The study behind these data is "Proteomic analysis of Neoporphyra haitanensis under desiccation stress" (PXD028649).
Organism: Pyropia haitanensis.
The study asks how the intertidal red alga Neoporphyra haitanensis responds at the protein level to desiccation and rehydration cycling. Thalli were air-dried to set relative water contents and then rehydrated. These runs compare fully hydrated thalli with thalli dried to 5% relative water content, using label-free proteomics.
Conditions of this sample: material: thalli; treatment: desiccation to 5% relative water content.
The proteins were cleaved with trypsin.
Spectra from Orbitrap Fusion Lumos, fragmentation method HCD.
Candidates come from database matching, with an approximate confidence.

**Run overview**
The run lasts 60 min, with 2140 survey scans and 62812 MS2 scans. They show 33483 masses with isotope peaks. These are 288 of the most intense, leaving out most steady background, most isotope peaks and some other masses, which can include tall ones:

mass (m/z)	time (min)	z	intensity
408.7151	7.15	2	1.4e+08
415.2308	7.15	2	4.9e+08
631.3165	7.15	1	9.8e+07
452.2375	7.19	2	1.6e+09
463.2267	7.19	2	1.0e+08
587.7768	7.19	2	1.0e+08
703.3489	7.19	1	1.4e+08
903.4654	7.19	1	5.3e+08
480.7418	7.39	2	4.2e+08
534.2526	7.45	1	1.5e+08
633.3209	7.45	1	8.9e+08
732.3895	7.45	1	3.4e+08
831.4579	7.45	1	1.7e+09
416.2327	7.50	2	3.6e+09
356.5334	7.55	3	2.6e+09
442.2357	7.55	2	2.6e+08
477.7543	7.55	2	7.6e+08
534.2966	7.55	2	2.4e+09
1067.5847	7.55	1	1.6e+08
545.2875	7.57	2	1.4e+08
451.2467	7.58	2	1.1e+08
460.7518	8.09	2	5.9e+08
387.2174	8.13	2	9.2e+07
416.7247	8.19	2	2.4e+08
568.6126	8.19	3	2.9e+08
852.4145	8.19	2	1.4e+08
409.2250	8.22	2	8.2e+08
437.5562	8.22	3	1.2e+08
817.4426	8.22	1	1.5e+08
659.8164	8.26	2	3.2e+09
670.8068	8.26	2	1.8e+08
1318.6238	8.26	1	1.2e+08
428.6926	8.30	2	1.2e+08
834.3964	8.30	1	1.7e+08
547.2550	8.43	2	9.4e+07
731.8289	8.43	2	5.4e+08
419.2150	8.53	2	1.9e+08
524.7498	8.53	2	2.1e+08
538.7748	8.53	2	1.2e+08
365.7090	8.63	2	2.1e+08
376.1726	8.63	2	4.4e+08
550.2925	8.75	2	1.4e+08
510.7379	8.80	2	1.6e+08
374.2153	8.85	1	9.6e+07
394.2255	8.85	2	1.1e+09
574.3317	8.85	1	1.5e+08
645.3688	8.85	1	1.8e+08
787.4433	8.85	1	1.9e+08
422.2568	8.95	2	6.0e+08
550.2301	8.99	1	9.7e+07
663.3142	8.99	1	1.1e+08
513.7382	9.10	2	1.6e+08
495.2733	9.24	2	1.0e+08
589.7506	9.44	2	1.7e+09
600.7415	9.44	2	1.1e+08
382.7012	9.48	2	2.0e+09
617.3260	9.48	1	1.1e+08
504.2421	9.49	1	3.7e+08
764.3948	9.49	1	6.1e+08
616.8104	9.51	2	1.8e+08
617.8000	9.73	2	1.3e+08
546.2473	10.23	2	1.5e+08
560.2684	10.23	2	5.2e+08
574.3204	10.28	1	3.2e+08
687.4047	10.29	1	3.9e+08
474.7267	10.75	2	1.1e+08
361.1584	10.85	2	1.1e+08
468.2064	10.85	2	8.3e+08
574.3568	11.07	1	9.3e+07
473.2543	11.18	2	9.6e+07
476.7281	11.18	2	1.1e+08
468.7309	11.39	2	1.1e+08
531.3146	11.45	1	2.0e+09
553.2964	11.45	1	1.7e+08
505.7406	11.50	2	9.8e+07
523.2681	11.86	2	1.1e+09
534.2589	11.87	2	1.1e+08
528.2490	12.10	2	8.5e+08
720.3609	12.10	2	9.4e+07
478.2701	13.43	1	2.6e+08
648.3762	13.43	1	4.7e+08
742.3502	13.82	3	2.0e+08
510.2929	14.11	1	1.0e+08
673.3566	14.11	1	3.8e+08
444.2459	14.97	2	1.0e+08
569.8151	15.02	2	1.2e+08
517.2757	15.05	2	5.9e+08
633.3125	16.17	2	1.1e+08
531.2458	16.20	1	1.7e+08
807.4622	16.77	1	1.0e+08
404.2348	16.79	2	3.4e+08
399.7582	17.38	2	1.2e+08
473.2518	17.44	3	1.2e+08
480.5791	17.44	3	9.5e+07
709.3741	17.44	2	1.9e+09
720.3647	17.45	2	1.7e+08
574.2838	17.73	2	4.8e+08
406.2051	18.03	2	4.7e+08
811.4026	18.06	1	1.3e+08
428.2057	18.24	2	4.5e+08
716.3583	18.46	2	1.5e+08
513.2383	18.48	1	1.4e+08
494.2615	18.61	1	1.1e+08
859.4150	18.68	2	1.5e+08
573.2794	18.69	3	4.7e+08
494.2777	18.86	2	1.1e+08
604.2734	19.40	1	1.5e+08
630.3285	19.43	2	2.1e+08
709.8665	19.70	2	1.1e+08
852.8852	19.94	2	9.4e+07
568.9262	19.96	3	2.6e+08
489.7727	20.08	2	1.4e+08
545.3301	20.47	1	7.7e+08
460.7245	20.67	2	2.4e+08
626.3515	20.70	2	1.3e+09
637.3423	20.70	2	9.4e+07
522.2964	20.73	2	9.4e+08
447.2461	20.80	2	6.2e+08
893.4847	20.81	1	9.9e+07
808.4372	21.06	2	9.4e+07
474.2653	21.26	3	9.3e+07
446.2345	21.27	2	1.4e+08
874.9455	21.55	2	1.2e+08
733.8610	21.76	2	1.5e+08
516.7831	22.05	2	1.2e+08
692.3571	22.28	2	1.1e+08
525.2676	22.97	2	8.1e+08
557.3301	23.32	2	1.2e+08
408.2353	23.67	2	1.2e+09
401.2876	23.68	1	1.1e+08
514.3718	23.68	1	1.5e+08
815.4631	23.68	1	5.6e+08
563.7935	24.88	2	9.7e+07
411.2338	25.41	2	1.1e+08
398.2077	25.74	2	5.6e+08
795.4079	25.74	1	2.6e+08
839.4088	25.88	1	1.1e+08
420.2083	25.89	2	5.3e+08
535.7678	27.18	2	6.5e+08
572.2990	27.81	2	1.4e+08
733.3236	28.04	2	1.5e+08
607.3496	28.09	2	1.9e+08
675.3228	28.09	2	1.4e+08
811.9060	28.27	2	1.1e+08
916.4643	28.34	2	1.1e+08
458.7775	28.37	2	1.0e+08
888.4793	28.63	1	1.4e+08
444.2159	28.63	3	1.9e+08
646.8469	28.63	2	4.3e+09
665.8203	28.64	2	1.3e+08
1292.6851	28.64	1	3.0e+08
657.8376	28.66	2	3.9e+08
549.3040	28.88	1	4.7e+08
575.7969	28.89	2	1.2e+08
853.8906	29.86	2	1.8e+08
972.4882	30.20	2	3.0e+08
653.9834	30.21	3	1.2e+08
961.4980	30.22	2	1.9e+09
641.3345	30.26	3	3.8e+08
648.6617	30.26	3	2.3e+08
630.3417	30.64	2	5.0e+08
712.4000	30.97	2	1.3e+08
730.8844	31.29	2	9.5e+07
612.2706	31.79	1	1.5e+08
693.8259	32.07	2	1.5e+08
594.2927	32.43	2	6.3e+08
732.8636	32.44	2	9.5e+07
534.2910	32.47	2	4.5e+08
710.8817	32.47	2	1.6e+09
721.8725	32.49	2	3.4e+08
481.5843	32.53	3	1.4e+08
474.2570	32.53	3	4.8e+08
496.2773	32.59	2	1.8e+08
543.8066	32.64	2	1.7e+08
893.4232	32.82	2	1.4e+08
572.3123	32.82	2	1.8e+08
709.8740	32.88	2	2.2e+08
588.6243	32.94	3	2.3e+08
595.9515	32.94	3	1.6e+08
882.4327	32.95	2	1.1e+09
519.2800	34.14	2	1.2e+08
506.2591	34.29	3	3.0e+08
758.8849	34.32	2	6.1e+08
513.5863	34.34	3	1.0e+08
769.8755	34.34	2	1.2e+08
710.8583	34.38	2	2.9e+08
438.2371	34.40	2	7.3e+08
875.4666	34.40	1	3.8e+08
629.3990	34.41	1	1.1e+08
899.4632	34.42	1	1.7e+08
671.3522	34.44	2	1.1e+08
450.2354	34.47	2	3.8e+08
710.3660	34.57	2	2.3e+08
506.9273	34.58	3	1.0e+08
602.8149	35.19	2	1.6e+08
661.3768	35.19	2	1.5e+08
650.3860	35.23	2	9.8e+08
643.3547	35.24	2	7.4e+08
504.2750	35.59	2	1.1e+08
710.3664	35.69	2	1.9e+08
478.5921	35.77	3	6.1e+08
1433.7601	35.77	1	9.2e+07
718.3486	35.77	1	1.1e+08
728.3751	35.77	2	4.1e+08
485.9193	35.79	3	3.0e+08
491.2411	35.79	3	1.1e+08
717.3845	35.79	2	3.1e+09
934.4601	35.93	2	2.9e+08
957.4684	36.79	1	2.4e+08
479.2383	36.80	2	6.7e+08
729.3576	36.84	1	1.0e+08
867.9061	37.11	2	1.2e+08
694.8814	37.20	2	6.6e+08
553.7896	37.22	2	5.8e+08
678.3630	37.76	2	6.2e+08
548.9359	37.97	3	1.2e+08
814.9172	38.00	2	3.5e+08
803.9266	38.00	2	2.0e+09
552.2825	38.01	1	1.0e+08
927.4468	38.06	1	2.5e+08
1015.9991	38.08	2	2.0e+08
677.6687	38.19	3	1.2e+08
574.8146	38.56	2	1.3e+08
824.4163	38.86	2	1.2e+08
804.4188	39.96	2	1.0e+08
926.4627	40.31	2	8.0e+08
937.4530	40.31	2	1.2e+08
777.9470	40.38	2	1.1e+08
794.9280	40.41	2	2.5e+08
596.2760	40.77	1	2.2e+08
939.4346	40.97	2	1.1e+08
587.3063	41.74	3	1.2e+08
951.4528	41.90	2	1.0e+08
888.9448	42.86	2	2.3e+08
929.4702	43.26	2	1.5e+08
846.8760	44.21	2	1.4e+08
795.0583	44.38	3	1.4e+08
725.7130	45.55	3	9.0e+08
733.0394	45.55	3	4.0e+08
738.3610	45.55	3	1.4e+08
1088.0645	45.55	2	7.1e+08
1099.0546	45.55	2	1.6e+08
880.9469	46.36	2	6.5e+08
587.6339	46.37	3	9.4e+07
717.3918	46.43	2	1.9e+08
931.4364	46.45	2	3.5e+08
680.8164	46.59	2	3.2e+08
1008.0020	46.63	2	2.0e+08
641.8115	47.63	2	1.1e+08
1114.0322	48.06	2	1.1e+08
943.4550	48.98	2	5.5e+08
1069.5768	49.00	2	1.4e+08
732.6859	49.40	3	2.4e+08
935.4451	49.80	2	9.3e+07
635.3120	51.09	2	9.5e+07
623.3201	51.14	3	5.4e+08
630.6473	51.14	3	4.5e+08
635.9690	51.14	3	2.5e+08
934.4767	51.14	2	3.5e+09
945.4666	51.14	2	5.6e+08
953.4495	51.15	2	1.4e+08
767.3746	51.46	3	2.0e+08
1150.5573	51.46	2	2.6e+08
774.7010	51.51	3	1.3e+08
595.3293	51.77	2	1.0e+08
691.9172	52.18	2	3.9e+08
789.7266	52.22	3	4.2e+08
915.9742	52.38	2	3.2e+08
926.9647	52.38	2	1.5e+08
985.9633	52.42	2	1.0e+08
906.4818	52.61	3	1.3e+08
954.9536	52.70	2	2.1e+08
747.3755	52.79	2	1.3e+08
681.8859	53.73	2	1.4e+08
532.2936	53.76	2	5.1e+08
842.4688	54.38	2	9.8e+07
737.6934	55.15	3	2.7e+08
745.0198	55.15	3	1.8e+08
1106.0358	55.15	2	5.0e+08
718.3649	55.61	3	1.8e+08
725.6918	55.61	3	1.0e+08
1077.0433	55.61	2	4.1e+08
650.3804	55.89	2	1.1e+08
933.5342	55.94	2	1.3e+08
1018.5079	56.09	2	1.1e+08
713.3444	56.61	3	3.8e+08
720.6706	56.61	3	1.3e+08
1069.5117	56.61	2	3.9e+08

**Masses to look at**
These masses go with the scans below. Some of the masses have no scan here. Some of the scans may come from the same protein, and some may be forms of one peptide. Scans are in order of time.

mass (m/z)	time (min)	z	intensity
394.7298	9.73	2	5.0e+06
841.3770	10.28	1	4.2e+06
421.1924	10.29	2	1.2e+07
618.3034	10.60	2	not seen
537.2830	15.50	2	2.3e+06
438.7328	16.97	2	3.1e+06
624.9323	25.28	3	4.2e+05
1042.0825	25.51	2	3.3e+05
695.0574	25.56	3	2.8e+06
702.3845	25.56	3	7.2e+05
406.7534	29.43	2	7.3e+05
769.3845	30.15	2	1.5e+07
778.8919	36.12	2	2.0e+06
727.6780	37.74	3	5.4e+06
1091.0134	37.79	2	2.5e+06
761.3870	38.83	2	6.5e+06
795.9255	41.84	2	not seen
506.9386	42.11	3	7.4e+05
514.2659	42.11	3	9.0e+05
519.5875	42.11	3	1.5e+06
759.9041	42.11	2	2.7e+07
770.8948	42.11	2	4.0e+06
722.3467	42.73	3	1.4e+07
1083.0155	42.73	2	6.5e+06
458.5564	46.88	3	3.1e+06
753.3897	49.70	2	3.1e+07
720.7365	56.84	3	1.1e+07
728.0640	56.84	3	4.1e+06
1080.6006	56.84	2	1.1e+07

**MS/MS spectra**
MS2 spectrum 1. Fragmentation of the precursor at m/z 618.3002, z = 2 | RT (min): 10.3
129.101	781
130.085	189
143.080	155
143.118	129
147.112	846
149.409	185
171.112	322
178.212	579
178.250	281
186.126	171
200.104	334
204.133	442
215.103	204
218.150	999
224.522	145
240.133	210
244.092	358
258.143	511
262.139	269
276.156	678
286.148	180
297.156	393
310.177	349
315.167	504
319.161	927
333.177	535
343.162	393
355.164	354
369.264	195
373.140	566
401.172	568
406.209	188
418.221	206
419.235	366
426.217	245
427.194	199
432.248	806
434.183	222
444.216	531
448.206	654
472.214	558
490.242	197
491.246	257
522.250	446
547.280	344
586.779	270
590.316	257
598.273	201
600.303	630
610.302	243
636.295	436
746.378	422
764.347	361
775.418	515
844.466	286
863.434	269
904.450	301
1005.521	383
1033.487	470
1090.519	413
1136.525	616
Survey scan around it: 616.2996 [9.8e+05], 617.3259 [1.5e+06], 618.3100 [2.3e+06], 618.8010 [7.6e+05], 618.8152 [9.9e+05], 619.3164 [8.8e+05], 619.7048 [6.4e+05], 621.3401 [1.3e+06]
Labelled peaks: {"y(1)": 147.112, "y(2)": 310.177, "y(4)": 522.250, "y(5)": 636.295, "y(6)": 764.347, "y(7)": 863.434, "y(10)": 1136.525, "b(2)": 215.103, "b(6)": 600.303, "y(1)-H2O": 129.101, "y(1)-NH3": 130.085, "b(4)-H2O": 355.164}
Potential peptides:
1. VN(deam)GTVQNPDYK [99%]
Protein: UDP-glucose--hexose-1-phosphate uridylyltransferase (A0A1J0I8V0, Pyropia haitanensis)

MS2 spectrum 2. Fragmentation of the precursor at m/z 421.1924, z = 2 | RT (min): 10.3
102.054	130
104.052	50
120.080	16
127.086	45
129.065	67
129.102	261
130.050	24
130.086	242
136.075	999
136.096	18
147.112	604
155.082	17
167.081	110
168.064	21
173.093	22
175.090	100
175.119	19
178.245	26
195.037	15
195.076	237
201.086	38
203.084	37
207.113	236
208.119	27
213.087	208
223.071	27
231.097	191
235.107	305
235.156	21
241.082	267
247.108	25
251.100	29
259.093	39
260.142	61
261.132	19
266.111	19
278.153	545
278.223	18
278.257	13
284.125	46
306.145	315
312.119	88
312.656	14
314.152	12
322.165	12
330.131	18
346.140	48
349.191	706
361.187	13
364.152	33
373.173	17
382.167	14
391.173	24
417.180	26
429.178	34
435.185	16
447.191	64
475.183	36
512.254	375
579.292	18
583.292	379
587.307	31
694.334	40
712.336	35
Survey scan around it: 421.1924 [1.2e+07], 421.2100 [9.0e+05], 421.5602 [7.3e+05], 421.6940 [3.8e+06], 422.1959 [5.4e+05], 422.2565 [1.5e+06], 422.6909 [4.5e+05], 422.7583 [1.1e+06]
Labelled peaks: {"y(1)": 147.112, "y(2)": 278.153, "y(3)": 349.191, "y(4)": 512.254, "y(5)": 583.292, "y(6)": 712.336, "b(2)": 259.093, "b(3)": 330.131, "y(1)-H2O": 129.102, "y(1)-NH3": 130.086, "y(2)-H2O": 260.142, "b(2)-H2O": 241.082, "b(3)-H2O": 312.119, "b(4)-H2O": 475.183, "a(1)": 102.054, "a(2)": 231.097, "internal EA-CO": 173.093, "internal AM-CO": 175.090, "internal EA": 201.086, "internal AM": 203.084, "internal AY-CO": 207.113, "internal AY": 235.107, "internal AYA": 306.145, "internal EAY-H2O": 346.140, "internal EAY": 364.152, "internal EAYA": 435.185, "imm M": 104.052, "imm Y": 136.075, "internal AY-CO isotope": 208.119}
Potential peptides:
1. EEAYAMK [99%]
Protein: Uncharacterized protein (I4F81_009630, A0ACC3CA54, Pyropia yezoensis)

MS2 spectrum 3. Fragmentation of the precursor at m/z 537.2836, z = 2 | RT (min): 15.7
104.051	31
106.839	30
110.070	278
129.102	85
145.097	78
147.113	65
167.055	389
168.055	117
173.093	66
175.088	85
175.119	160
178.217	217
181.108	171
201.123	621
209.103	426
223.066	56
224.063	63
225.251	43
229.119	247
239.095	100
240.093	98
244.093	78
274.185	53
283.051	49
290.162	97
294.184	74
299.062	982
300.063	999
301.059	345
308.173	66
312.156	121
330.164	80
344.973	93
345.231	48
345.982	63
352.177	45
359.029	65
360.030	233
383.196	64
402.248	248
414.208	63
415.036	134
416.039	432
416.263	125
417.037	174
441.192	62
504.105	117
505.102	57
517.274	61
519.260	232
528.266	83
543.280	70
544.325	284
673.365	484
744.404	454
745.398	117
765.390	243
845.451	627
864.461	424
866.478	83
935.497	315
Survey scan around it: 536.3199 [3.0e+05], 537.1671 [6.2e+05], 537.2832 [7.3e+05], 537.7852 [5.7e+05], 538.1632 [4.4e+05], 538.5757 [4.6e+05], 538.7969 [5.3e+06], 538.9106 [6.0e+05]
Labelled peaks: {"y(1)": 175.119, "y(2)": 274.185, "y(3)": 345.231, "y(4)": 416.263, "y(5)": 544.325, "y(6)": 673.365, "y(7)": 744.404, "y(8)": 845.451, "b(2)": 229.119, "b(3)": 330.164, "b(3)-H2O": 312.156, "b(4)-H2O": 383.196, "a(2)": 201.123}
Potential peptides:
1. DLTAEQAAVR [99%]
Protein: UDP-glucose--hexose-1-phosphate uridylyltransferase (A0A1J0I8V0, Pyropia haitanensis)

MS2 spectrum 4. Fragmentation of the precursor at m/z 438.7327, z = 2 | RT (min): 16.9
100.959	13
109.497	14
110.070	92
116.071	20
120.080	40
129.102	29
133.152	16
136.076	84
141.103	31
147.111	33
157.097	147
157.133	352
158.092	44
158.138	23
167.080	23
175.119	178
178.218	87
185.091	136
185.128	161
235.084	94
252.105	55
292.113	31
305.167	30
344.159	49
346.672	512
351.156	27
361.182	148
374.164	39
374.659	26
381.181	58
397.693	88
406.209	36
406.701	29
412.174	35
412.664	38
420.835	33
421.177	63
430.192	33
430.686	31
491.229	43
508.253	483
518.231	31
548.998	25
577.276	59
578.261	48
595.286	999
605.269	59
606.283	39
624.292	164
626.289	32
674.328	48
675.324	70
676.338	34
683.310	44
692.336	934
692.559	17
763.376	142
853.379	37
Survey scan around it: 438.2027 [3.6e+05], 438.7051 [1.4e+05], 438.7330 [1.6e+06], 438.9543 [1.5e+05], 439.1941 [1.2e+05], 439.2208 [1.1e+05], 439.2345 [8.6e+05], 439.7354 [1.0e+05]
Labelled peaks: {"y(1)": 175.119, "y(3)": 361.182, "y(4)": 508.253, "y(5)": 595.286, "y(6)": 692.336, "y(6)^2+": 346.672, "y(7)": 763.376, "b(2)": 185.128, "y(1)-NH3": 158.092, "y(3)-NH3": 344.159, "y(4)-NH3": 491.229, "y(5)-H2O": 577.276, "y(5)-NH3": 578.261, "y(6)-H2O": 674.328, "a(2)": 157.133, "internal PS-CO": 157.097, "internal PS-H2O": 167.080, "internal PS": 185.091, "imm F": 120.080, "a(2) isotope": 158.138}
Potential peptides:
1. IAPSFGER [99%]
Protein: Uncharacterized protein (I4F81_009630, A0ACC3CA54, Pyropia yezoensis)

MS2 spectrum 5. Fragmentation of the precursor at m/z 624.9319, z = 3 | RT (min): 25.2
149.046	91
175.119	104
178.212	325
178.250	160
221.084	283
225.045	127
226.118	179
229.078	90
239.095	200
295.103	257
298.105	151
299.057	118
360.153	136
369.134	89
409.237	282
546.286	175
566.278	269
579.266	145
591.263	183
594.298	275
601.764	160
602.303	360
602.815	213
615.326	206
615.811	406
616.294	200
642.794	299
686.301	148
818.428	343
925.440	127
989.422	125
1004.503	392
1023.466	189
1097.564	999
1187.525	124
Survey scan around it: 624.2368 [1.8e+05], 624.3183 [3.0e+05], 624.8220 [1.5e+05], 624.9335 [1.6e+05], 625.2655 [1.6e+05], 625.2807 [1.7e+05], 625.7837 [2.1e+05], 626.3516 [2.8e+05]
Labelled peaks: {"y(1)": 175.119, "y(3)": 409.237, "y(4)": 546.286, "y(7)": 925.440, "y(9)": 1187.525, "y(10)^2+": 642.794, "y(11)^2+": 686.301, "b(2)": 229.078, "b(3)-H2O": 298.105, "b(4)-H2O": 369.134, "internal PFD": 360.153}
Potential peptides:
1. (ac)-ADSADSPFDYSEHPHR [99%]
Protein: UDP-glucose--hexose-1-phosphate uridylyltransferase (A0A1J0I8V0, Pyropia haitanensis)

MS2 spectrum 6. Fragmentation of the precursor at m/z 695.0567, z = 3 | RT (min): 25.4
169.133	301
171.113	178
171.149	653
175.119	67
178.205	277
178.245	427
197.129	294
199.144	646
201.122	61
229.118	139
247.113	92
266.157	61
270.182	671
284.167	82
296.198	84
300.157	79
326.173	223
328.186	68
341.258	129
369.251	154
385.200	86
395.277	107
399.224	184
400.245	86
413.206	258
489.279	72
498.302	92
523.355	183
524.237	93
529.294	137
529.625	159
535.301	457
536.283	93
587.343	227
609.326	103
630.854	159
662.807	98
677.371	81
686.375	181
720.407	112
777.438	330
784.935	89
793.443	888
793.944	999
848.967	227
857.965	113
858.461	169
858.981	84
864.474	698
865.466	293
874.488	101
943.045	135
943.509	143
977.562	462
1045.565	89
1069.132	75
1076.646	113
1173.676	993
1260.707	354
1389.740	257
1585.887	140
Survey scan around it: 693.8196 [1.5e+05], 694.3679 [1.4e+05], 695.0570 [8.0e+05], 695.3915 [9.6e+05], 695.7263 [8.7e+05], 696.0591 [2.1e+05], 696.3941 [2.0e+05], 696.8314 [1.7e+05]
Labelled peaks: {"y(2)": 284.167, "y(5)": 535.301, "y(7)": 720.407, "y(8)": 777.438, "y(9)": 864.474, "y(10)": 977.562, "y(10)^2+": 489.279, "y(12)": 1173.676, "y(12)^2+": 587.343, "y(13)": 1260.707, "y(13)^2+": 630.854, "y(14)": 1389.740, "y(16)": 1585.887, "y(16)^2+": 793.443, "y(17)^2+": 857.965, "b(2)": 199.144, "b(3)": 270.182, "b(4)": 369.251, "b(5)": 498.302, "y(14)-H2O^2+": 686.375, "y(16)-NH3^2+": 784.935, "y(17)-H2O^2+": 848.967, "a(2)": 171.149, "a(4)": 341.258, "internal PV-CO": 169.133, "internal VA": 171.113, "internal PV": 197.129, "internal LS": 201.122, "internal VE": 229.118, "internal AVE": 300.157, "internal VEP": 326.173, "internal VAVE": 399.224, "internal PVES": 413.206, "internal PVESPV": 609.326, "y(16)^2+ isotope": 793.944, "y(17)^2+ isotope": 858.461}
Potential peptides:
1. VVAVEPVESPVLSGGKPGPHK [99%]
Protein: Uncharacterized protein (I4F81_009630, A0ACC3CA54, Pyropia yezoensis)

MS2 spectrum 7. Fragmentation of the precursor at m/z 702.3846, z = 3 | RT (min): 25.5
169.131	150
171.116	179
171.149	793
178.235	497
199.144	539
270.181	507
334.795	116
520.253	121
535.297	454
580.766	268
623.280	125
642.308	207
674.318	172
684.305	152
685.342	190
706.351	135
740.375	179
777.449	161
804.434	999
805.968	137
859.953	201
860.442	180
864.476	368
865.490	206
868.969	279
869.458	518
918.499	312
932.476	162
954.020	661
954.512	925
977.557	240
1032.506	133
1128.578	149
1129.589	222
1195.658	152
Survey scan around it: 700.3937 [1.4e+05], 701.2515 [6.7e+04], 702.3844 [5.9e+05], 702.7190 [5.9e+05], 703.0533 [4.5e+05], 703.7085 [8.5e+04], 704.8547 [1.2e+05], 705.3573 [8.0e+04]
Labelled peaks: {"y(5)": 535.297, "y(8)": 777.449, "y(9)": 864.476, "y(10)": 977.557, "y(16)^2+": 804.434, "y(17)^2+": 868.969, "y(18)^2+": 918.499, "y(19)^2+": 954.020, "b(2)": 199.144, "b(3)": 270.181, "b(9)": 932.476, "b(11)": 1128.578, "y(17)-H2O^2+": 859.953, "y(17)-NH3^2+": 860.442, "a(2)": 171.149, "internal VA": 171.116}
Potential peptides:
1. VVAVEPVESPVLSGGKPGPHK + a sodium ion in place of a proton (+21.982 Da) (site open) [40%]
Protein: Uncharacterized protein (I4F81_009630, A0ACC3CA54, Pyropia yezoensis), if the peptide is right

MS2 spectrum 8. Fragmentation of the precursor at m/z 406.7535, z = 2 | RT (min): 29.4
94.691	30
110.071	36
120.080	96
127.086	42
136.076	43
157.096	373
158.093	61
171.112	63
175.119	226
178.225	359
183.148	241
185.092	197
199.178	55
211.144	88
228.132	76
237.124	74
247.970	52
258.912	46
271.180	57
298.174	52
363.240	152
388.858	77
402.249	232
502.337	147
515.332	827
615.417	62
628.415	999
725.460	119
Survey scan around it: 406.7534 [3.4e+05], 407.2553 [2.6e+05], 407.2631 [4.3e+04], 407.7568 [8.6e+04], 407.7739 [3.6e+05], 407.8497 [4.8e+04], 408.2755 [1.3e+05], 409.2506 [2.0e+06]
Labelled peaks: {"y(1)": 175.119, "y(3)": 402.249, "y(4)": 515.332, "y(5)": 628.415, "y(6)": 725.460, "y(6)^2+": 363.240, "b(2)": 185.092, "b(3)": 298.174, "y(1)-NH3": 158.093, "y(2)-NH3": 271.180, "a(2)": 157.096, "internal PL-CO": 183.148, "internal PL": 211.144}
Potential peptides:
1. SPLLNIR [99%]
Protein: Uncharacterized protein (I4F81_000541, A0ACC3BJ46, Pyropia yezoensis)

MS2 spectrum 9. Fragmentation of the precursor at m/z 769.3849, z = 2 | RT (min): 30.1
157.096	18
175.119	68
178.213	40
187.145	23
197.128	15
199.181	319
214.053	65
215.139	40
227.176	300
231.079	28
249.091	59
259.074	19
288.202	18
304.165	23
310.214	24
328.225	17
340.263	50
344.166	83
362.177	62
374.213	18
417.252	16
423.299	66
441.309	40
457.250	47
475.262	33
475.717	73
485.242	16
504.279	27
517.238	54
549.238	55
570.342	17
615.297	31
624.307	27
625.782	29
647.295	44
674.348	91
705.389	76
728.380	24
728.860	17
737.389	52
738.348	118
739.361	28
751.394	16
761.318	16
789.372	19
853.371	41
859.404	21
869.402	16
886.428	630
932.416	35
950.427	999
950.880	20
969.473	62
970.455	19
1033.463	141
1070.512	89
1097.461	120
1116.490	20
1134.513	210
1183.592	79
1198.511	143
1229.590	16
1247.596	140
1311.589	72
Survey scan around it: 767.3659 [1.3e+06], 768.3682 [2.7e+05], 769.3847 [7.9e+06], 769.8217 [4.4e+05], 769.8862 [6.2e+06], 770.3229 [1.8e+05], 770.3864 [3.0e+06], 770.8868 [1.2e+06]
Labelled peaks: {"y(1)": 175.119, "y(2)": 304.165, "y(3)": 417.252, "y(4)": 504.279, "y(6)": 738.348, "y(7)": 853.371, "y(8)": 950.427, "y(8)^2+": 475.717, "y(9)": 1097.461, "y(9)^2+": 549.238, "y(10)": 1198.511, "y(11)": 1311.589, "b(2)": 227.176, "b(3)": 340.263, "b(4)": 441.309, "y(6)-CH4SO": 674.348, "y(7)-CH4SO": 789.372, "y(8)-CH4SO": 886.428, "y(8)-H2O": 932.416, "y(9)-CH4SO": 1033.463, "y(9)-CH4SO^2+": 517.238, "y(10)-CH4SO": 1134.513, "y(11)-CH4SO": 1247.596, "y(11)-H2O^2+": 647.295, "b(4)-H2O": 423.299, "a(2)": 199.181, "precursor-CH4SO^2+": 737.389, "internal LT-CO": 187.145, "internal LT-H2O": 197.128, "internal LT": 215.139, "internal TM(ox)-H2O": 231.079, "internal TM(ox)": 249.091, "internal ILT-H2O": 310.214, "internal ILT": 328.225, "internal LTM(ox)-H2O": 344.166, "internal LTM(ox)": 362.177, "internal ILTM(ox)": 475.262}
Potential peptides:
1. LILTM(ox)PDSM(ox)SIER [99%]
Protein: Uncharacterized protein (I4F81_009630, A0ACC3CA54, Pyropia yezoensis)

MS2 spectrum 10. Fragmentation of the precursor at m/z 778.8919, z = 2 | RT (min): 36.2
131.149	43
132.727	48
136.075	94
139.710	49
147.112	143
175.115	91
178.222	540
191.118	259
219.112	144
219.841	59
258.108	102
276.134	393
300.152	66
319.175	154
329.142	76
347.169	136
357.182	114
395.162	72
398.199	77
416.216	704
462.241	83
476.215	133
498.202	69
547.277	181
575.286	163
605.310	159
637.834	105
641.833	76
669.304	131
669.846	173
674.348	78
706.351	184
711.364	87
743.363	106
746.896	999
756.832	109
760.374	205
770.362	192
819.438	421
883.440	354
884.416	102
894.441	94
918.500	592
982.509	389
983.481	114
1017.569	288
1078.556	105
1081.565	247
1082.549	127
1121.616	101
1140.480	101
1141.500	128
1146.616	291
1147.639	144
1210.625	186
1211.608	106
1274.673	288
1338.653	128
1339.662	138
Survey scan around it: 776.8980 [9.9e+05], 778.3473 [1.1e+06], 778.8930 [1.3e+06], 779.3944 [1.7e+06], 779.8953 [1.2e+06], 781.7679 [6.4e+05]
Labelled peaks: none
Potential peptides: unassigned

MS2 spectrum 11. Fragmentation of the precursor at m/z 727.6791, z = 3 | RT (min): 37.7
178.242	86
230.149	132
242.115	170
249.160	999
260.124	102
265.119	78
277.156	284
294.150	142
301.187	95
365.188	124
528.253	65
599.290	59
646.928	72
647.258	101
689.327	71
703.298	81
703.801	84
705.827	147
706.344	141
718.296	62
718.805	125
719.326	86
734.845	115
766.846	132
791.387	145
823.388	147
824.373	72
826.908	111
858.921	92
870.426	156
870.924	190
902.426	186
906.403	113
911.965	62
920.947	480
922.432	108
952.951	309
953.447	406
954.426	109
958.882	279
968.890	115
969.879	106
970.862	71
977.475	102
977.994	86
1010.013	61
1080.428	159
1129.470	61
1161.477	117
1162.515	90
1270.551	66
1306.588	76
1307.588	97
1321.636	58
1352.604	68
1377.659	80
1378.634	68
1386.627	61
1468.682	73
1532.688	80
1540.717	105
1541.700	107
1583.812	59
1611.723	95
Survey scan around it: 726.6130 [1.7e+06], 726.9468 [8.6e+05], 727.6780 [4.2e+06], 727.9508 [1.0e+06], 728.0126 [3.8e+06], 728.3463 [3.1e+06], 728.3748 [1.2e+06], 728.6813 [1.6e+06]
Labelled peaks: {"y(2)": 294.150, "y(3)": 365.188, "y(4)": 528.253, "y(5)": 599.290, "y(12)": 1532.688, "y(12)^2+": 766.846, "y(13)^2+": 823.388, "y(14)^2+": 858.921, "y(15)^2+": 902.426, "y(16)^2+": 952.951, "b(2)": 277.156, "y(3)-CH4SO": 301.187, "y(12)-CH4SO": 1468.682, "y(12)-CH4SO^2+": 734.845, "y(13)-CH4SO^2+": 791.387, "y(14)-CH4SO^2+": 826.908, "y(15)-CH4SO^2+": 870.426, "y(16)-CH4SO^2+": 920.947, "a(2)": 249.160, "internal TSA-H2O": 242.115, "internal TSA": 260.124, "y(15)-CH4SO^2+ isotope": 870.924, "y(16)^2+ isotope": 953.447}
Potential peptides:
1. YLTSALFDEQREEAYAM(ox)K [99%]
Protein: Uncharacterized protein (I4F81_009630, A0ACC3CA54, Pyropia yezoensis)

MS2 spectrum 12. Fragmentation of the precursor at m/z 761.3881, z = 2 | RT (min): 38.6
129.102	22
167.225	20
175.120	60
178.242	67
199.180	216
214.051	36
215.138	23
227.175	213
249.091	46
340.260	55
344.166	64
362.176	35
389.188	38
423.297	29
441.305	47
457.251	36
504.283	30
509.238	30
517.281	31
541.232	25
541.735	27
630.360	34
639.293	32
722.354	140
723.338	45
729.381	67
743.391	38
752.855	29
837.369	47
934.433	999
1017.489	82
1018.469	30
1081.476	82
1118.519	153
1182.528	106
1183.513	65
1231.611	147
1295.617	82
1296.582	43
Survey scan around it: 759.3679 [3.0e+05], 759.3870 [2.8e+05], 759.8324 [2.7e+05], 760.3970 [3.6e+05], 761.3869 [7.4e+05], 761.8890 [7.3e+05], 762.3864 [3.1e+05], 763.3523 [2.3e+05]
Compared with scan 9, the neutral mass is about 15.99 Da lighter. The peaks in common include that scan's b(2), b(3), b(4), y(1) and y(4). Moved by the same mass, divided by the ion's charge: that scan's y(6) to 722.354, y(7) to 837.369, y(8) to 934.433, y(9) to 1081.476, y(9)^2+ to 541.232.
Labelled peaks: {"y(1)": 175.120, "y(4)": 504.283, "y(6)": 722.354, "y(7)": 837.369, "y(8)": 934.433, "y(9)": 1081.476, "y(9)^2+": 541.232, "y(10)": 1182.528, "y(11)": 1295.617, "b(2)": 227.175, "b(3)": 340.260, "b(4)": 441.305, "y(9)-CH4SO^2+": 509.238, "y(10)-CH4SO": 1118.519, "y(11)-CH4SO": 1231.611, "y(11)-H2O^2+": 639.293, "b(4)-H2O": 423.297, "a(2)": 199.180, "internal LT": 215.138, "internal TM(ox)": 249.091, "internal LTM(ox)-H2O": 344.166, "internal LTM(ox)": 362.176, "y(9)^2+ isotope": 541.735}
Potential peptides:
1. LILTM(ox)PDSMSIER [99%]
Protein: Uncharacterized protein (I4F81_009630, A0ACC3CA54, Pyropia yezoensis)

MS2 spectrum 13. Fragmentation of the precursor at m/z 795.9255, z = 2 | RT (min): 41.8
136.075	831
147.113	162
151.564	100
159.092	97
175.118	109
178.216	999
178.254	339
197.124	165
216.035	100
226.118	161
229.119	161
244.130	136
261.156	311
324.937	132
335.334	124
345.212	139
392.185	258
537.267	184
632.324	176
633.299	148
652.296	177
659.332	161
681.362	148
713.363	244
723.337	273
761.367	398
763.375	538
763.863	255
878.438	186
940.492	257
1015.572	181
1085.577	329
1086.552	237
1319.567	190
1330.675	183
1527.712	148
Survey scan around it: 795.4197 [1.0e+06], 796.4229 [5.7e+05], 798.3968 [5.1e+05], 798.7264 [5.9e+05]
Labelled peaks: {"y(1)": 147.113, "y(2)": 261.156, "y(4)": 537.267, "y(9)": 1085.577, "y(11)^2+": 681.362, "b(2)": 229.119, "b(3)": 392.185, "b(6)": 713.363, "b(8)": 940.492, "y(2)-NH3": 244.130, "imm Y": 136.075}
Potential peptides:
1. LDYIAHVQIFENK picked at isotope +1 [99%]
Protein: a variant or close relative of UDP-glucose--hexose-1-phosphate uridylyltransferase (A0A1J0I8V0, Pyropia haitanensis)

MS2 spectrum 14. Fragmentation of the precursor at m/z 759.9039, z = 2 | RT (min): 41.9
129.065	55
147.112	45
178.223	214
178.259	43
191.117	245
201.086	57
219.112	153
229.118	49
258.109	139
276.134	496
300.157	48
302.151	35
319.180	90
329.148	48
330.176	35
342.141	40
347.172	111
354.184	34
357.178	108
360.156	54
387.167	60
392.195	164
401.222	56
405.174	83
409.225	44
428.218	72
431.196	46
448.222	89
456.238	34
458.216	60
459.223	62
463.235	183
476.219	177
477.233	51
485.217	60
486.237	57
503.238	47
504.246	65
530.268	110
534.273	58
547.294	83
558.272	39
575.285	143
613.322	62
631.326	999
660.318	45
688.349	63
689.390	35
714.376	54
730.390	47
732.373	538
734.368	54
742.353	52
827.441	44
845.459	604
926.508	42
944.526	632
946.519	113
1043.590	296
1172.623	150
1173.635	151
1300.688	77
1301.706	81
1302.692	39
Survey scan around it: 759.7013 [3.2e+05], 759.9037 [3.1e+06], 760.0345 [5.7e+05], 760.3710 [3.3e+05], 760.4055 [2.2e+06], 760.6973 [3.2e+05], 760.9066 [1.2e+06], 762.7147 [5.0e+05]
Labelled peaks: {"y(1)": 147.112, "y(4)": 392.195, "y(5)": 463.235, "y(6)": 534.273, "y(7)": 631.326, "y(8)": 732.373, "y(9)": 845.459, "y(10)": 944.526, "y(11)": 1043.590, "y(12)": 1172.623, "y(14)": 1300.688, "b(2)": 219.112, "b(3)": 276.134, "b(4)": 347.172, "b(5)": 476.219, "b(6)": 575.285, "y(9)-H2O": 827.441, "y(10)-H2O": 926.508, "a(2)": 191.117, "a(4)": 319.180, "a(5)": 448.222, "internal GA": 129.065, "internal AE": 201.086, "internal EV": 229.118, "internal GAE": 258.109, "internal AEV": 300.157, "internal GAEV": 357.178, "internal PAAGGM": 485.217, "y(12) isotope": 1173.635}
Potential peptides:
1. AFGAEVVLTPAAGGMK [99%]
Protein: Uncharacterized protein (I4F81_009630, A0ACC3CA54, Pyropia yezoensis)

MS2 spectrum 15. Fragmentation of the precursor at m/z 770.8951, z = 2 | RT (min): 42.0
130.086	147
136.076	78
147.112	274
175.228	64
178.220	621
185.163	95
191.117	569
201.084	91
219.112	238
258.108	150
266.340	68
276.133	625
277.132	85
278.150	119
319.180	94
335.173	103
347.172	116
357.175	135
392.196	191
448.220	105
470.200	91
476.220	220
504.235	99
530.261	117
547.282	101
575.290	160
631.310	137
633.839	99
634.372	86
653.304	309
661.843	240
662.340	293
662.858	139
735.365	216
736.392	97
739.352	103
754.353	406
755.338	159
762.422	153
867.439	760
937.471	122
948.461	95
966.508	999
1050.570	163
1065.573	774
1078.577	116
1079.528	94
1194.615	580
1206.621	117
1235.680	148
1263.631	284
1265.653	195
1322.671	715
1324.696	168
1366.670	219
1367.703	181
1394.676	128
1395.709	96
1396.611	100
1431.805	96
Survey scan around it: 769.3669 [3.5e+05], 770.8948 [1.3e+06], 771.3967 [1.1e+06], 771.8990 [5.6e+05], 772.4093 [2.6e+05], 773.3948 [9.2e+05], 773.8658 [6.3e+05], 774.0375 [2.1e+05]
Labelled peaks: none
Potential peptides: no confident match

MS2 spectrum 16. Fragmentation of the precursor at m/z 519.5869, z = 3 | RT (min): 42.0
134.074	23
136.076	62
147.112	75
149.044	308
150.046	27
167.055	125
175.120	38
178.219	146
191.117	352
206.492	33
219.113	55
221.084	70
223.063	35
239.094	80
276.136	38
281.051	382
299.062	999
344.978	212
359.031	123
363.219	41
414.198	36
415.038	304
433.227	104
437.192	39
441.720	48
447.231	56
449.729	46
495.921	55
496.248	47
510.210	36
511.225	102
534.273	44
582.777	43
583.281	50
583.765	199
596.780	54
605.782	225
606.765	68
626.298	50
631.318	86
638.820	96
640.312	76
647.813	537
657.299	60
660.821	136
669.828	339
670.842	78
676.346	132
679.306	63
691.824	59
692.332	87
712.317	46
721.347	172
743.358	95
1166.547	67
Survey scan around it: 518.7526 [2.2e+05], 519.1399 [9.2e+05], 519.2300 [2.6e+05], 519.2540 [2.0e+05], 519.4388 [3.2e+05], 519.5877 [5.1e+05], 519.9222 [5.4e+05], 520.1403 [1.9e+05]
Labelled peaks: none
Potential peptides: no peptide assigned

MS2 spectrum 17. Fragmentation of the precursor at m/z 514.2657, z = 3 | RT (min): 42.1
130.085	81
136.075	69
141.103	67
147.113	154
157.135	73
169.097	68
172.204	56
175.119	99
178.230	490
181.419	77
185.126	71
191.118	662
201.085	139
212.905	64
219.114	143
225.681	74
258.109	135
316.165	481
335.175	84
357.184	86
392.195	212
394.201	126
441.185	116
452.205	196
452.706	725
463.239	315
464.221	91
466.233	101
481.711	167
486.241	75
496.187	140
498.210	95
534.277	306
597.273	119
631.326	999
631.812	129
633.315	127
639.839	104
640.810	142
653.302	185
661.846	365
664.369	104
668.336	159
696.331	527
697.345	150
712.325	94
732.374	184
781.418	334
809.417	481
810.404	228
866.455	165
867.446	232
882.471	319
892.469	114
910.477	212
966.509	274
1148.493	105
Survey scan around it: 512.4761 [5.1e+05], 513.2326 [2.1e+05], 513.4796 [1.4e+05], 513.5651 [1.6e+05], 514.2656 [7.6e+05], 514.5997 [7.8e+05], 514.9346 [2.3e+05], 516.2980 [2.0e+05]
Compared with scan 14, the neutral mass is about 21.98 Da heavier. Shared peaks include that scan's b(2), y(1), y(4), y(5), y(6), y(7) and y(8). Shifted by that mass: that scan's b(6) to 597.273.
Labelled peaks: {"y(1)": 147.113, "y(3)": 335.175, "y(4)": 392.195, "y(5)": 463.239, "y(6)": 534.277, "y(7)": 631.326, "y(7)^2+": 316.165, "y(8)": 732.374, "y(14)^2+": 661.846, "b(2)": 219.114, "b(6)": 597.273, "b(7)": 696.331, "b(8)": 809.417, "b(9)": 910.477, "y(1)-NH3": 130.085, "b(9)-H2O": 892.469, "a(2)": 191.118, "a(7)": 668.336, "a(9)": 882.471, "internal PA-CO": 141.103, "internal PA": 169.097}
Potential peptides:
1. AFGAEVVLTPAAGGMK with a sodium ion in place of a proton (+21.982 Da); the site is not settled [90%]
Protein: Uncharacterized protein (I4F81_009630, A0ACC3CA54, Pyropia yezoensis)

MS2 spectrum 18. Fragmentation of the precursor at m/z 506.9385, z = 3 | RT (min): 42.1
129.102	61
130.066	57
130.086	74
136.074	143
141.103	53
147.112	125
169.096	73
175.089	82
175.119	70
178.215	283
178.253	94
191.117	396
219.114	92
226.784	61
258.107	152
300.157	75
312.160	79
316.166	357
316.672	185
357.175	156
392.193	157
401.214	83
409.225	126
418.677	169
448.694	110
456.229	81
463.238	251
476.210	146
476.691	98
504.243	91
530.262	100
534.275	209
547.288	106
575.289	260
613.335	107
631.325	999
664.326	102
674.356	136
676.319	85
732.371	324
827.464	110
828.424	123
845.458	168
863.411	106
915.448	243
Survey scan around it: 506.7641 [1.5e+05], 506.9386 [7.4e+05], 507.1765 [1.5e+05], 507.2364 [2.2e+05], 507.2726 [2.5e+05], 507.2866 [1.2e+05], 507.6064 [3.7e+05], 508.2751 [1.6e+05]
The same neutral mass as scan 14, in a different charge state and at about the same time. Shared peaks include scan 14's b(6), y(1), y(4), y(5), y(6), y(7), y(8) and y(9).
Labelled peaks: {"y(1)": 147.112, "y(4)": 392.193, "y(5)": 463.238, "y(6)": 534.275, "y(7)": 631.325, "y(7)^2+": 316.166, "y(8)": 732.371, "y(9)": 845.458, "b(2)": 219.114, "b(5)": 476.210, "b(6)": 575.289, "b(7)": 674.356, "y(1)-H2O": 129.102, "y(1)-NH3": 130.086, "y(9)-NH3": 828.424, "y(13)-H2O^2+": 613.335, "a(2)": 191.117, "a(6)": 547.288, "internal PA-CO": 141.103, "internal PA": 169.096, "internal AEV": 300.157}
Potential peptides:
1. AFGAEVVLTPAAGGMK [99%]
Protein: Uncharacterized protein (I4F81_009630, A0ACC3CA54, Pyropia yezoensis)

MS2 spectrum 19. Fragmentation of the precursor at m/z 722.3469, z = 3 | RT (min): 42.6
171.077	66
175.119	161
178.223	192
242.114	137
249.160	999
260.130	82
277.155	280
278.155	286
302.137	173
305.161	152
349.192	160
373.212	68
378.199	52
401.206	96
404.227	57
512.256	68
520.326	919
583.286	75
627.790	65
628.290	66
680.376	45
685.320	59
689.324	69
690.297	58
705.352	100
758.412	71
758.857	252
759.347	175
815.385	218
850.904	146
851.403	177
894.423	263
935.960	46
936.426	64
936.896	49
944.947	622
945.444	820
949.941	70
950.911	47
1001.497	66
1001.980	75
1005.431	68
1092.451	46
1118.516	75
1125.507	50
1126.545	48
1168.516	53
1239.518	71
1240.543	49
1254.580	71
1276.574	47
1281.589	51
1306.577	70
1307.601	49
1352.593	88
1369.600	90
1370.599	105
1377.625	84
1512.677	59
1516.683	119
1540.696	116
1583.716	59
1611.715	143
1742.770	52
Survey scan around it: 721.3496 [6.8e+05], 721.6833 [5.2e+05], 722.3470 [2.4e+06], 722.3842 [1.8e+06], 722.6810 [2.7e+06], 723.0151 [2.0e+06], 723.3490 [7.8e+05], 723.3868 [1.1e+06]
Relative to scan 11, the neutral mass is about 16.00 Da lighter. Shared peaks include that scan's b(2). Shifted by that mass: that scan's y(2) to 278.155, y(3) to 349.192, y(4) to 512.256, y(5) to 583.286, y(12) to 1516.683.
Labelled peaks: {"y(2)": 278.155, "y(3)": 349.192, "y(4)": 512.256, "y(5)": 583.286, "y(10)": 1254.580, "y(10)^2+": 627.790, "y(11)": 1369.600, "y(11)^2+": 685.320, "y(12)": 1516.683, "y(13)^2+": 815.385, "y(14)^2+": 850.904, "y(15)^2+": 894.423, "y(16)^2+": 944.947, "y(17)^2+": 1001.497, "b(2)": 277.155, "b(3)": 378.199, "y(11)-NH3": 1352.593, "y(16)-NH3^2+": 936.426, "a(2)": 249.160, "internal LTSA": 373.212, "y(10)^2+ isotope": 628.290, "y(14)^2+ isotope": 851.403, "y(16)^2+ isotope": 945.444, "y(11) isotope": 1370.599}
Potential peptides:
1. YLTSALFDEQREEAYAMK [99%]
Protein: Uncharacterized protein (I4F81_009630, A0ACC3CA54, Pyropia yezoensis)

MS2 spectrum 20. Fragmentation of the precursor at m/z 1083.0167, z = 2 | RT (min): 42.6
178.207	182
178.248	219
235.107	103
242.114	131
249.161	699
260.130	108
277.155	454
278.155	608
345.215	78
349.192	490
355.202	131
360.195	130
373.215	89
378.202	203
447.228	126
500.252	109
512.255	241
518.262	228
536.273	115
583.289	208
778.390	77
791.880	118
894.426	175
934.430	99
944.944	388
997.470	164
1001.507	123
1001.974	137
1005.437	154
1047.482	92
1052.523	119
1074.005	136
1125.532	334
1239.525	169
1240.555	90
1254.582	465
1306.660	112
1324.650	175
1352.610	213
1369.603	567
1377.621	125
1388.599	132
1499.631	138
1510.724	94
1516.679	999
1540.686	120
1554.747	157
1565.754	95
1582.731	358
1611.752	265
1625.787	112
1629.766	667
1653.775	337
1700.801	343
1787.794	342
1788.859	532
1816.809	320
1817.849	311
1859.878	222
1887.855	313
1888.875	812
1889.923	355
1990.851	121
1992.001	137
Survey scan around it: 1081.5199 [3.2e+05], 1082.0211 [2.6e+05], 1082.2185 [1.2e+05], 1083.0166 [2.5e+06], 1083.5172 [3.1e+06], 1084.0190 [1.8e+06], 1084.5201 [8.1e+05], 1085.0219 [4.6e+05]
The same neutral mass as scan 19, at another charge and at about the same time. Shared peaks include that scan's y(3), y(4), y(5), y(10), y(11), y(12), y(15)^2+ and y(16)^2+.
Labelled peaks: {"y(2)": 278.155, "y(3)": 349.192, "y(4)": 512.255, "y(5)": 583.289, "y(8)": 997.470, "y(9)": 1125.532, "y(10)": 1254.582, "y(11)": 1369.603, "y(12)": 1516.679, "y(13)": 1629.766, "y(14)": 1700.801, "y(15)": 1787.794, "y(15)^2+": 894.426, "y(16)": 1888.875, "y(16)^2+": 944.944, "b(2)": 277.155, "b(3)": 378.202, "b(5)": 536.273, "b(11)": 1324.650, "b(13)": 1582.731, "b(13)^2+": 791.880, "b(14)": 1653.775, "b(15)": 1816.809, "b(16)": 1887.855, "y(12)-NH3": 1499.631, "y(13)-H2O": 1611.752, "b(3)-H2O": 360.195, "b(4)-H2O": 447.228, "b(5)-H2O": 518.262, "b(11)-H2O": 1306.660, "a(2)": 249.161, "a(13)": 1554.747, "a(14)": 1625.787, "a(16)": 1859.878, "precursor-H2O^2+": 1074.005, "internal AY": 235.107}
Potential peptides:
1. YLTSALFDEQREEAYAMK [99%]
Protein: Uncharacterized protein (I4F81_009630, A0ACC3CA54, Pyropia yezoensis)

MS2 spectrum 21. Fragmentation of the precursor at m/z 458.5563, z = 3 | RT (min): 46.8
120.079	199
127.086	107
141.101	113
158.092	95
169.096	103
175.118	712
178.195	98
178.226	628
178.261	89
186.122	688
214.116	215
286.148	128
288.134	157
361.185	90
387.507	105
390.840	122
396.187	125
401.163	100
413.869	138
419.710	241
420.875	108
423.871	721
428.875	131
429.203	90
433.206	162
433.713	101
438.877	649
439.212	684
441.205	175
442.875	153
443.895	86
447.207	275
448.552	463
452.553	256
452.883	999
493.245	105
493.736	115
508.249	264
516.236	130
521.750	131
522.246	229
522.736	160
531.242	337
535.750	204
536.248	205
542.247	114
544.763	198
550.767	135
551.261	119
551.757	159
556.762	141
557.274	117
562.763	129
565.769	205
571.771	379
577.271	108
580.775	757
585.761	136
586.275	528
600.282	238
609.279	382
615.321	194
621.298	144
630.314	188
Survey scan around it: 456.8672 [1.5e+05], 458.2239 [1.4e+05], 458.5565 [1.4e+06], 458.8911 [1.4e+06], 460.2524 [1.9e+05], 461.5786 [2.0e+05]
Labelled peaks: none
Potential peptides: unidentified

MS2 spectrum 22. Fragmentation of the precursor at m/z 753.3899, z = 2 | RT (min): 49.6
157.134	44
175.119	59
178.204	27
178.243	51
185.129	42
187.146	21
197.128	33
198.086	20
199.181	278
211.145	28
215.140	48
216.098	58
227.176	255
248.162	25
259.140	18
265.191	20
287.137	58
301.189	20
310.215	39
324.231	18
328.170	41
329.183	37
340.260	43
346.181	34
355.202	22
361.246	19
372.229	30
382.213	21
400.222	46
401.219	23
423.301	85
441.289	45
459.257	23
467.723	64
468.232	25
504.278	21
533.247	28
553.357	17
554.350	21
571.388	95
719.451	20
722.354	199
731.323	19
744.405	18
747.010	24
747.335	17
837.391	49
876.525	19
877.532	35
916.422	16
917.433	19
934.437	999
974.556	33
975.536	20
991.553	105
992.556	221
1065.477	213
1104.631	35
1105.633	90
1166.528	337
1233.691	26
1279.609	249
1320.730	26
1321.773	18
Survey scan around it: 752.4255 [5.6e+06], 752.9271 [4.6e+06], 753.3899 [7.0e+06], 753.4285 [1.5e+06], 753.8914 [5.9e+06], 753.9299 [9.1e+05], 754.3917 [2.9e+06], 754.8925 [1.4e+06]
Compared with scan 12, the neutral mass is about 16.00 Da lighter. The peaks in common include that scan's b(2), b(3), y(1), y(4), y(6) and y(8). Moved by the same mass, divided by the ion's charge: that scan's y(9) to 1065.477, y(9)^2+ to 533.247, y(10) to 1166.528, y(11) to 1279.609.
Labelled peaks: {"y(1)": 175.119, "y(4)": 504.278, "y(6)": 722.354, "y(7)": 837.391, "y(8)": 934.437, "y(8)^2+": 467.723, "y(9)": 1065.477, "y(9)^2+": 533.247, "y(10)": 1166.528, "y(11)": 1279.609, "b(2)": 227.176, "b(3)": 340.260, "y(2)-NH3": 287.137, "y(3)-NH3": 400.222, "y(8)-H2O": 916.422, "b(4)-H2O": 423.301, "b(5)-H2O": 554.350, "a(2)": 199.181, "internal LT-CO": 187.146, "internal LT-H2O": 197.128, "internal LT": 215.140, "internal LTM-H2O": 328.170, "internal LTM": 346.181, "y(8)-H2O isotope": 917.433}
Potential peptides:
1. LILTMPDSMSIER [99%]
Protein: Uncharacterized protein (I4F81_009630, A0ACC3CA54, Pyropia yezoensis)

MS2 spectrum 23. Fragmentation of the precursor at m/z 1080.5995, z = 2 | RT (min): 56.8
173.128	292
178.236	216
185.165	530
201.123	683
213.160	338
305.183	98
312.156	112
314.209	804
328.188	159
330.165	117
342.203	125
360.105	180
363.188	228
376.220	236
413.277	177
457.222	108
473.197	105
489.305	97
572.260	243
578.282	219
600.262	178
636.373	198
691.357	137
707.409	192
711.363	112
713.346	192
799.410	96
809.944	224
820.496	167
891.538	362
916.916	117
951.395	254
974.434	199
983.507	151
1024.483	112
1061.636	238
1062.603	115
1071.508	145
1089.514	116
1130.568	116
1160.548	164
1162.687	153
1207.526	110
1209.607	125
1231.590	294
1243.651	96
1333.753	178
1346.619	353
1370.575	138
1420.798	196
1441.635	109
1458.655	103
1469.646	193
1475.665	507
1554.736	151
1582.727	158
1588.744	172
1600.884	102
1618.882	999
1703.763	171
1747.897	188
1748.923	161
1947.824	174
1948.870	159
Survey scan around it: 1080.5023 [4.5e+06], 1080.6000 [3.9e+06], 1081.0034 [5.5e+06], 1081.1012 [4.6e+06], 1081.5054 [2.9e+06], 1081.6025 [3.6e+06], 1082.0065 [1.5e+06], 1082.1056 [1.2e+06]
Labelled peaks: {"y(3)": 305.183, "y(4)": 376.220, "y(5)": 489.305, "y(6)": 636.373, "y(7)": 707.409, "y(8)": 820.496, "y(9)": 891.538, "y(11)": 1061.636, "y(12)": 1162.687, "y(14)": 1333.753, "y(15)": 1420.798, "y(17)": 1618.882, "y(17)^2+": 809.944, "b(2)": 201.123, "b(3)": 314.209, "b(4)": 413.277, "y(17)-H2O": 1600.884, "a(2)": 173.128, "internal VL-CO": 185.165, "internal VL": 213.160, "internal LVE": 342.203}
Potential peptides:
1. TVLVEPTSGNTGIALAFIAASK [99%]
Protein: Uncharacterized protein (I4F81_009630, A0ACC3CA54, Pyropia yezoensis)

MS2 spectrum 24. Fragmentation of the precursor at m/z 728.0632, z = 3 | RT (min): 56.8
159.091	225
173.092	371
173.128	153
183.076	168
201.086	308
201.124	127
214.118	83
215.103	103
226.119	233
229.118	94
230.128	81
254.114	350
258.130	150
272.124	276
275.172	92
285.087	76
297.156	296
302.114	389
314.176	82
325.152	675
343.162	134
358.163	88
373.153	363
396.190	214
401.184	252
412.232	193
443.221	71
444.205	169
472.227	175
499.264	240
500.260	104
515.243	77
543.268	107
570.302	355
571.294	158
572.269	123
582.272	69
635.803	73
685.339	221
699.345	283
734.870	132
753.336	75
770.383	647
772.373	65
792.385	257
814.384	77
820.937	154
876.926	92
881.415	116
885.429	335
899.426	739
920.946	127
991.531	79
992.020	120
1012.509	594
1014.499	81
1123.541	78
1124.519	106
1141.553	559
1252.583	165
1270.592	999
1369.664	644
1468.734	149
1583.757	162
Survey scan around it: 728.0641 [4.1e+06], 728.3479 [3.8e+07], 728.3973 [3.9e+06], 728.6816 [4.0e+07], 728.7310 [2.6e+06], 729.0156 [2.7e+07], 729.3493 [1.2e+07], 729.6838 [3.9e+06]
Labelled peaks: none
Potential peptides: none found

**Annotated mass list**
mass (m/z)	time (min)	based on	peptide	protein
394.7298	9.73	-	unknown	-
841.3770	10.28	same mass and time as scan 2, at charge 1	EEAYAMK	Uncharacterized protein (A0ACC3CA54)
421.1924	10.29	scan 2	EEAYAMK	Uncharacterized protein (A0ACC3CA54)
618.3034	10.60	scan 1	VN(deam)GTVQNPDYK	UDP-glucose--hexose-1-phosphate uridylyltransferase (A0A1J0I8V0)
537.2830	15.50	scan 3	DLTAEQAAVR	UDP-glucose--hexose-1-phosphate uridylyltransferase (A0A1J0I8V0)
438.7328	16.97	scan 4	IAPSFGER	Uncharacterized protein (A0ACC3CA54)
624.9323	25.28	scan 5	(ac)-ADSADSPFDYSEHPHR	UDP-glucose--hexose-1-phosphate uridylyltransferase (A0A1J0I8V0)
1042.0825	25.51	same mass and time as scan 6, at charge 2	VVAVEPVESPVLSGGKPGPHK	Uncharacterized protein (A0ACC3CA54)
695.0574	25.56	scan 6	VVAVEPVESPVLSGGKPGPHK	Uncharacterized protein (A0ACC3CA54)
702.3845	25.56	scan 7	VVAVEPVESPVLSGGKPGPHK and a sodium ion in place of a proton (+21.982 Da), position not fixed by the fragments (only a guess)	Uncharacterized protein (A0ACC3CA54), if the peptide is right
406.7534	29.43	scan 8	SPLLNIR	Uncharacterized protein (A0ACC3BJ46)
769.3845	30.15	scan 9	LILTM(ox)PDSM(ox)SIER	Uncharacterized protein (A0ACC3CA54)
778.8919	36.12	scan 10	unknown	-
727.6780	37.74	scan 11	YLTSALFDEQREEAYAM(ox)K	Uncharacterized protein (A0ACC3CA54)
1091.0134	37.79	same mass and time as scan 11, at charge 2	YLTSALFDEQREEAYAM(ox)K	Uncharacterized protein (A0ACC3CA54)
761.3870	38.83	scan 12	LILTM(ox)PDSMSIER	Uncharacterized protein (A0ACC3CA54)
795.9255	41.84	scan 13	LDYIAHVQIFENK picked at isotope +1	a variant or close relative of UDP-glucose--hexose-1-phosphate uridylyltransferase (A0A1J0I8V0)
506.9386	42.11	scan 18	AFGAEVVLTPAAGGMK	Uncharacterized protein (A0ACC3CA54)
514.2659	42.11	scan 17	AFGAEVVLTPAAGGMK, carrying a sodium ion in place of a proton (+21.982 Da) at an undetermined site	Uncharacterized protein (A0ACC3CA54)
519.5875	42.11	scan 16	unknown	-
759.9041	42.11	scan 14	AFGAEVVLTPAAGGMK	Uncharacterized protein (A0ACC3CA54)
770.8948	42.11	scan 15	unknown	-
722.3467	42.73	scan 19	YLTSALFDEQREEAYAMK	Uncharacterized protein (A0ACC3CA54)
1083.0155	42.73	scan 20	YLTSALFDEQREEAYAMK	Uncharacterized protein (A0ACC3CA54)
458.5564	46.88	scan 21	unknown	-
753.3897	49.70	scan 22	LILTMPDSMSIER	Uncharacterized protein (A0ACC3CA54)
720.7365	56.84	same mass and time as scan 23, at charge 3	TVLVEPTSGNTGIALAFIAASK	Uncharacterized protein (A0ACC3CA54)
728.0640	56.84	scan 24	unknown	-
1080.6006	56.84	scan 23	TVLVEPTSGNTGIALAFIAASK	Uncharacterized protein (A0ACC3CA54)

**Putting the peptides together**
- Scans 1, 3, 5 and 13: 4 peptides of UDP-glucose--hexose-1-phosphate uridylyltransferase (A0A1J0I8V0, Pyropia haitanensis) or of its close relatives.
- Scans 2, 4, 6, 9, 11, 12, 14, 17, 18, 19, 20, 22 and 23: 7 peptides of Uncharacterized protein (I4F81_009630, A0ACC3CA54, Pyropia yezoensis). These scans cover residues 389-410, 414-426, 432-447, 521-541 and 613-638 of its 640 residues. Scan 7 may belong here too.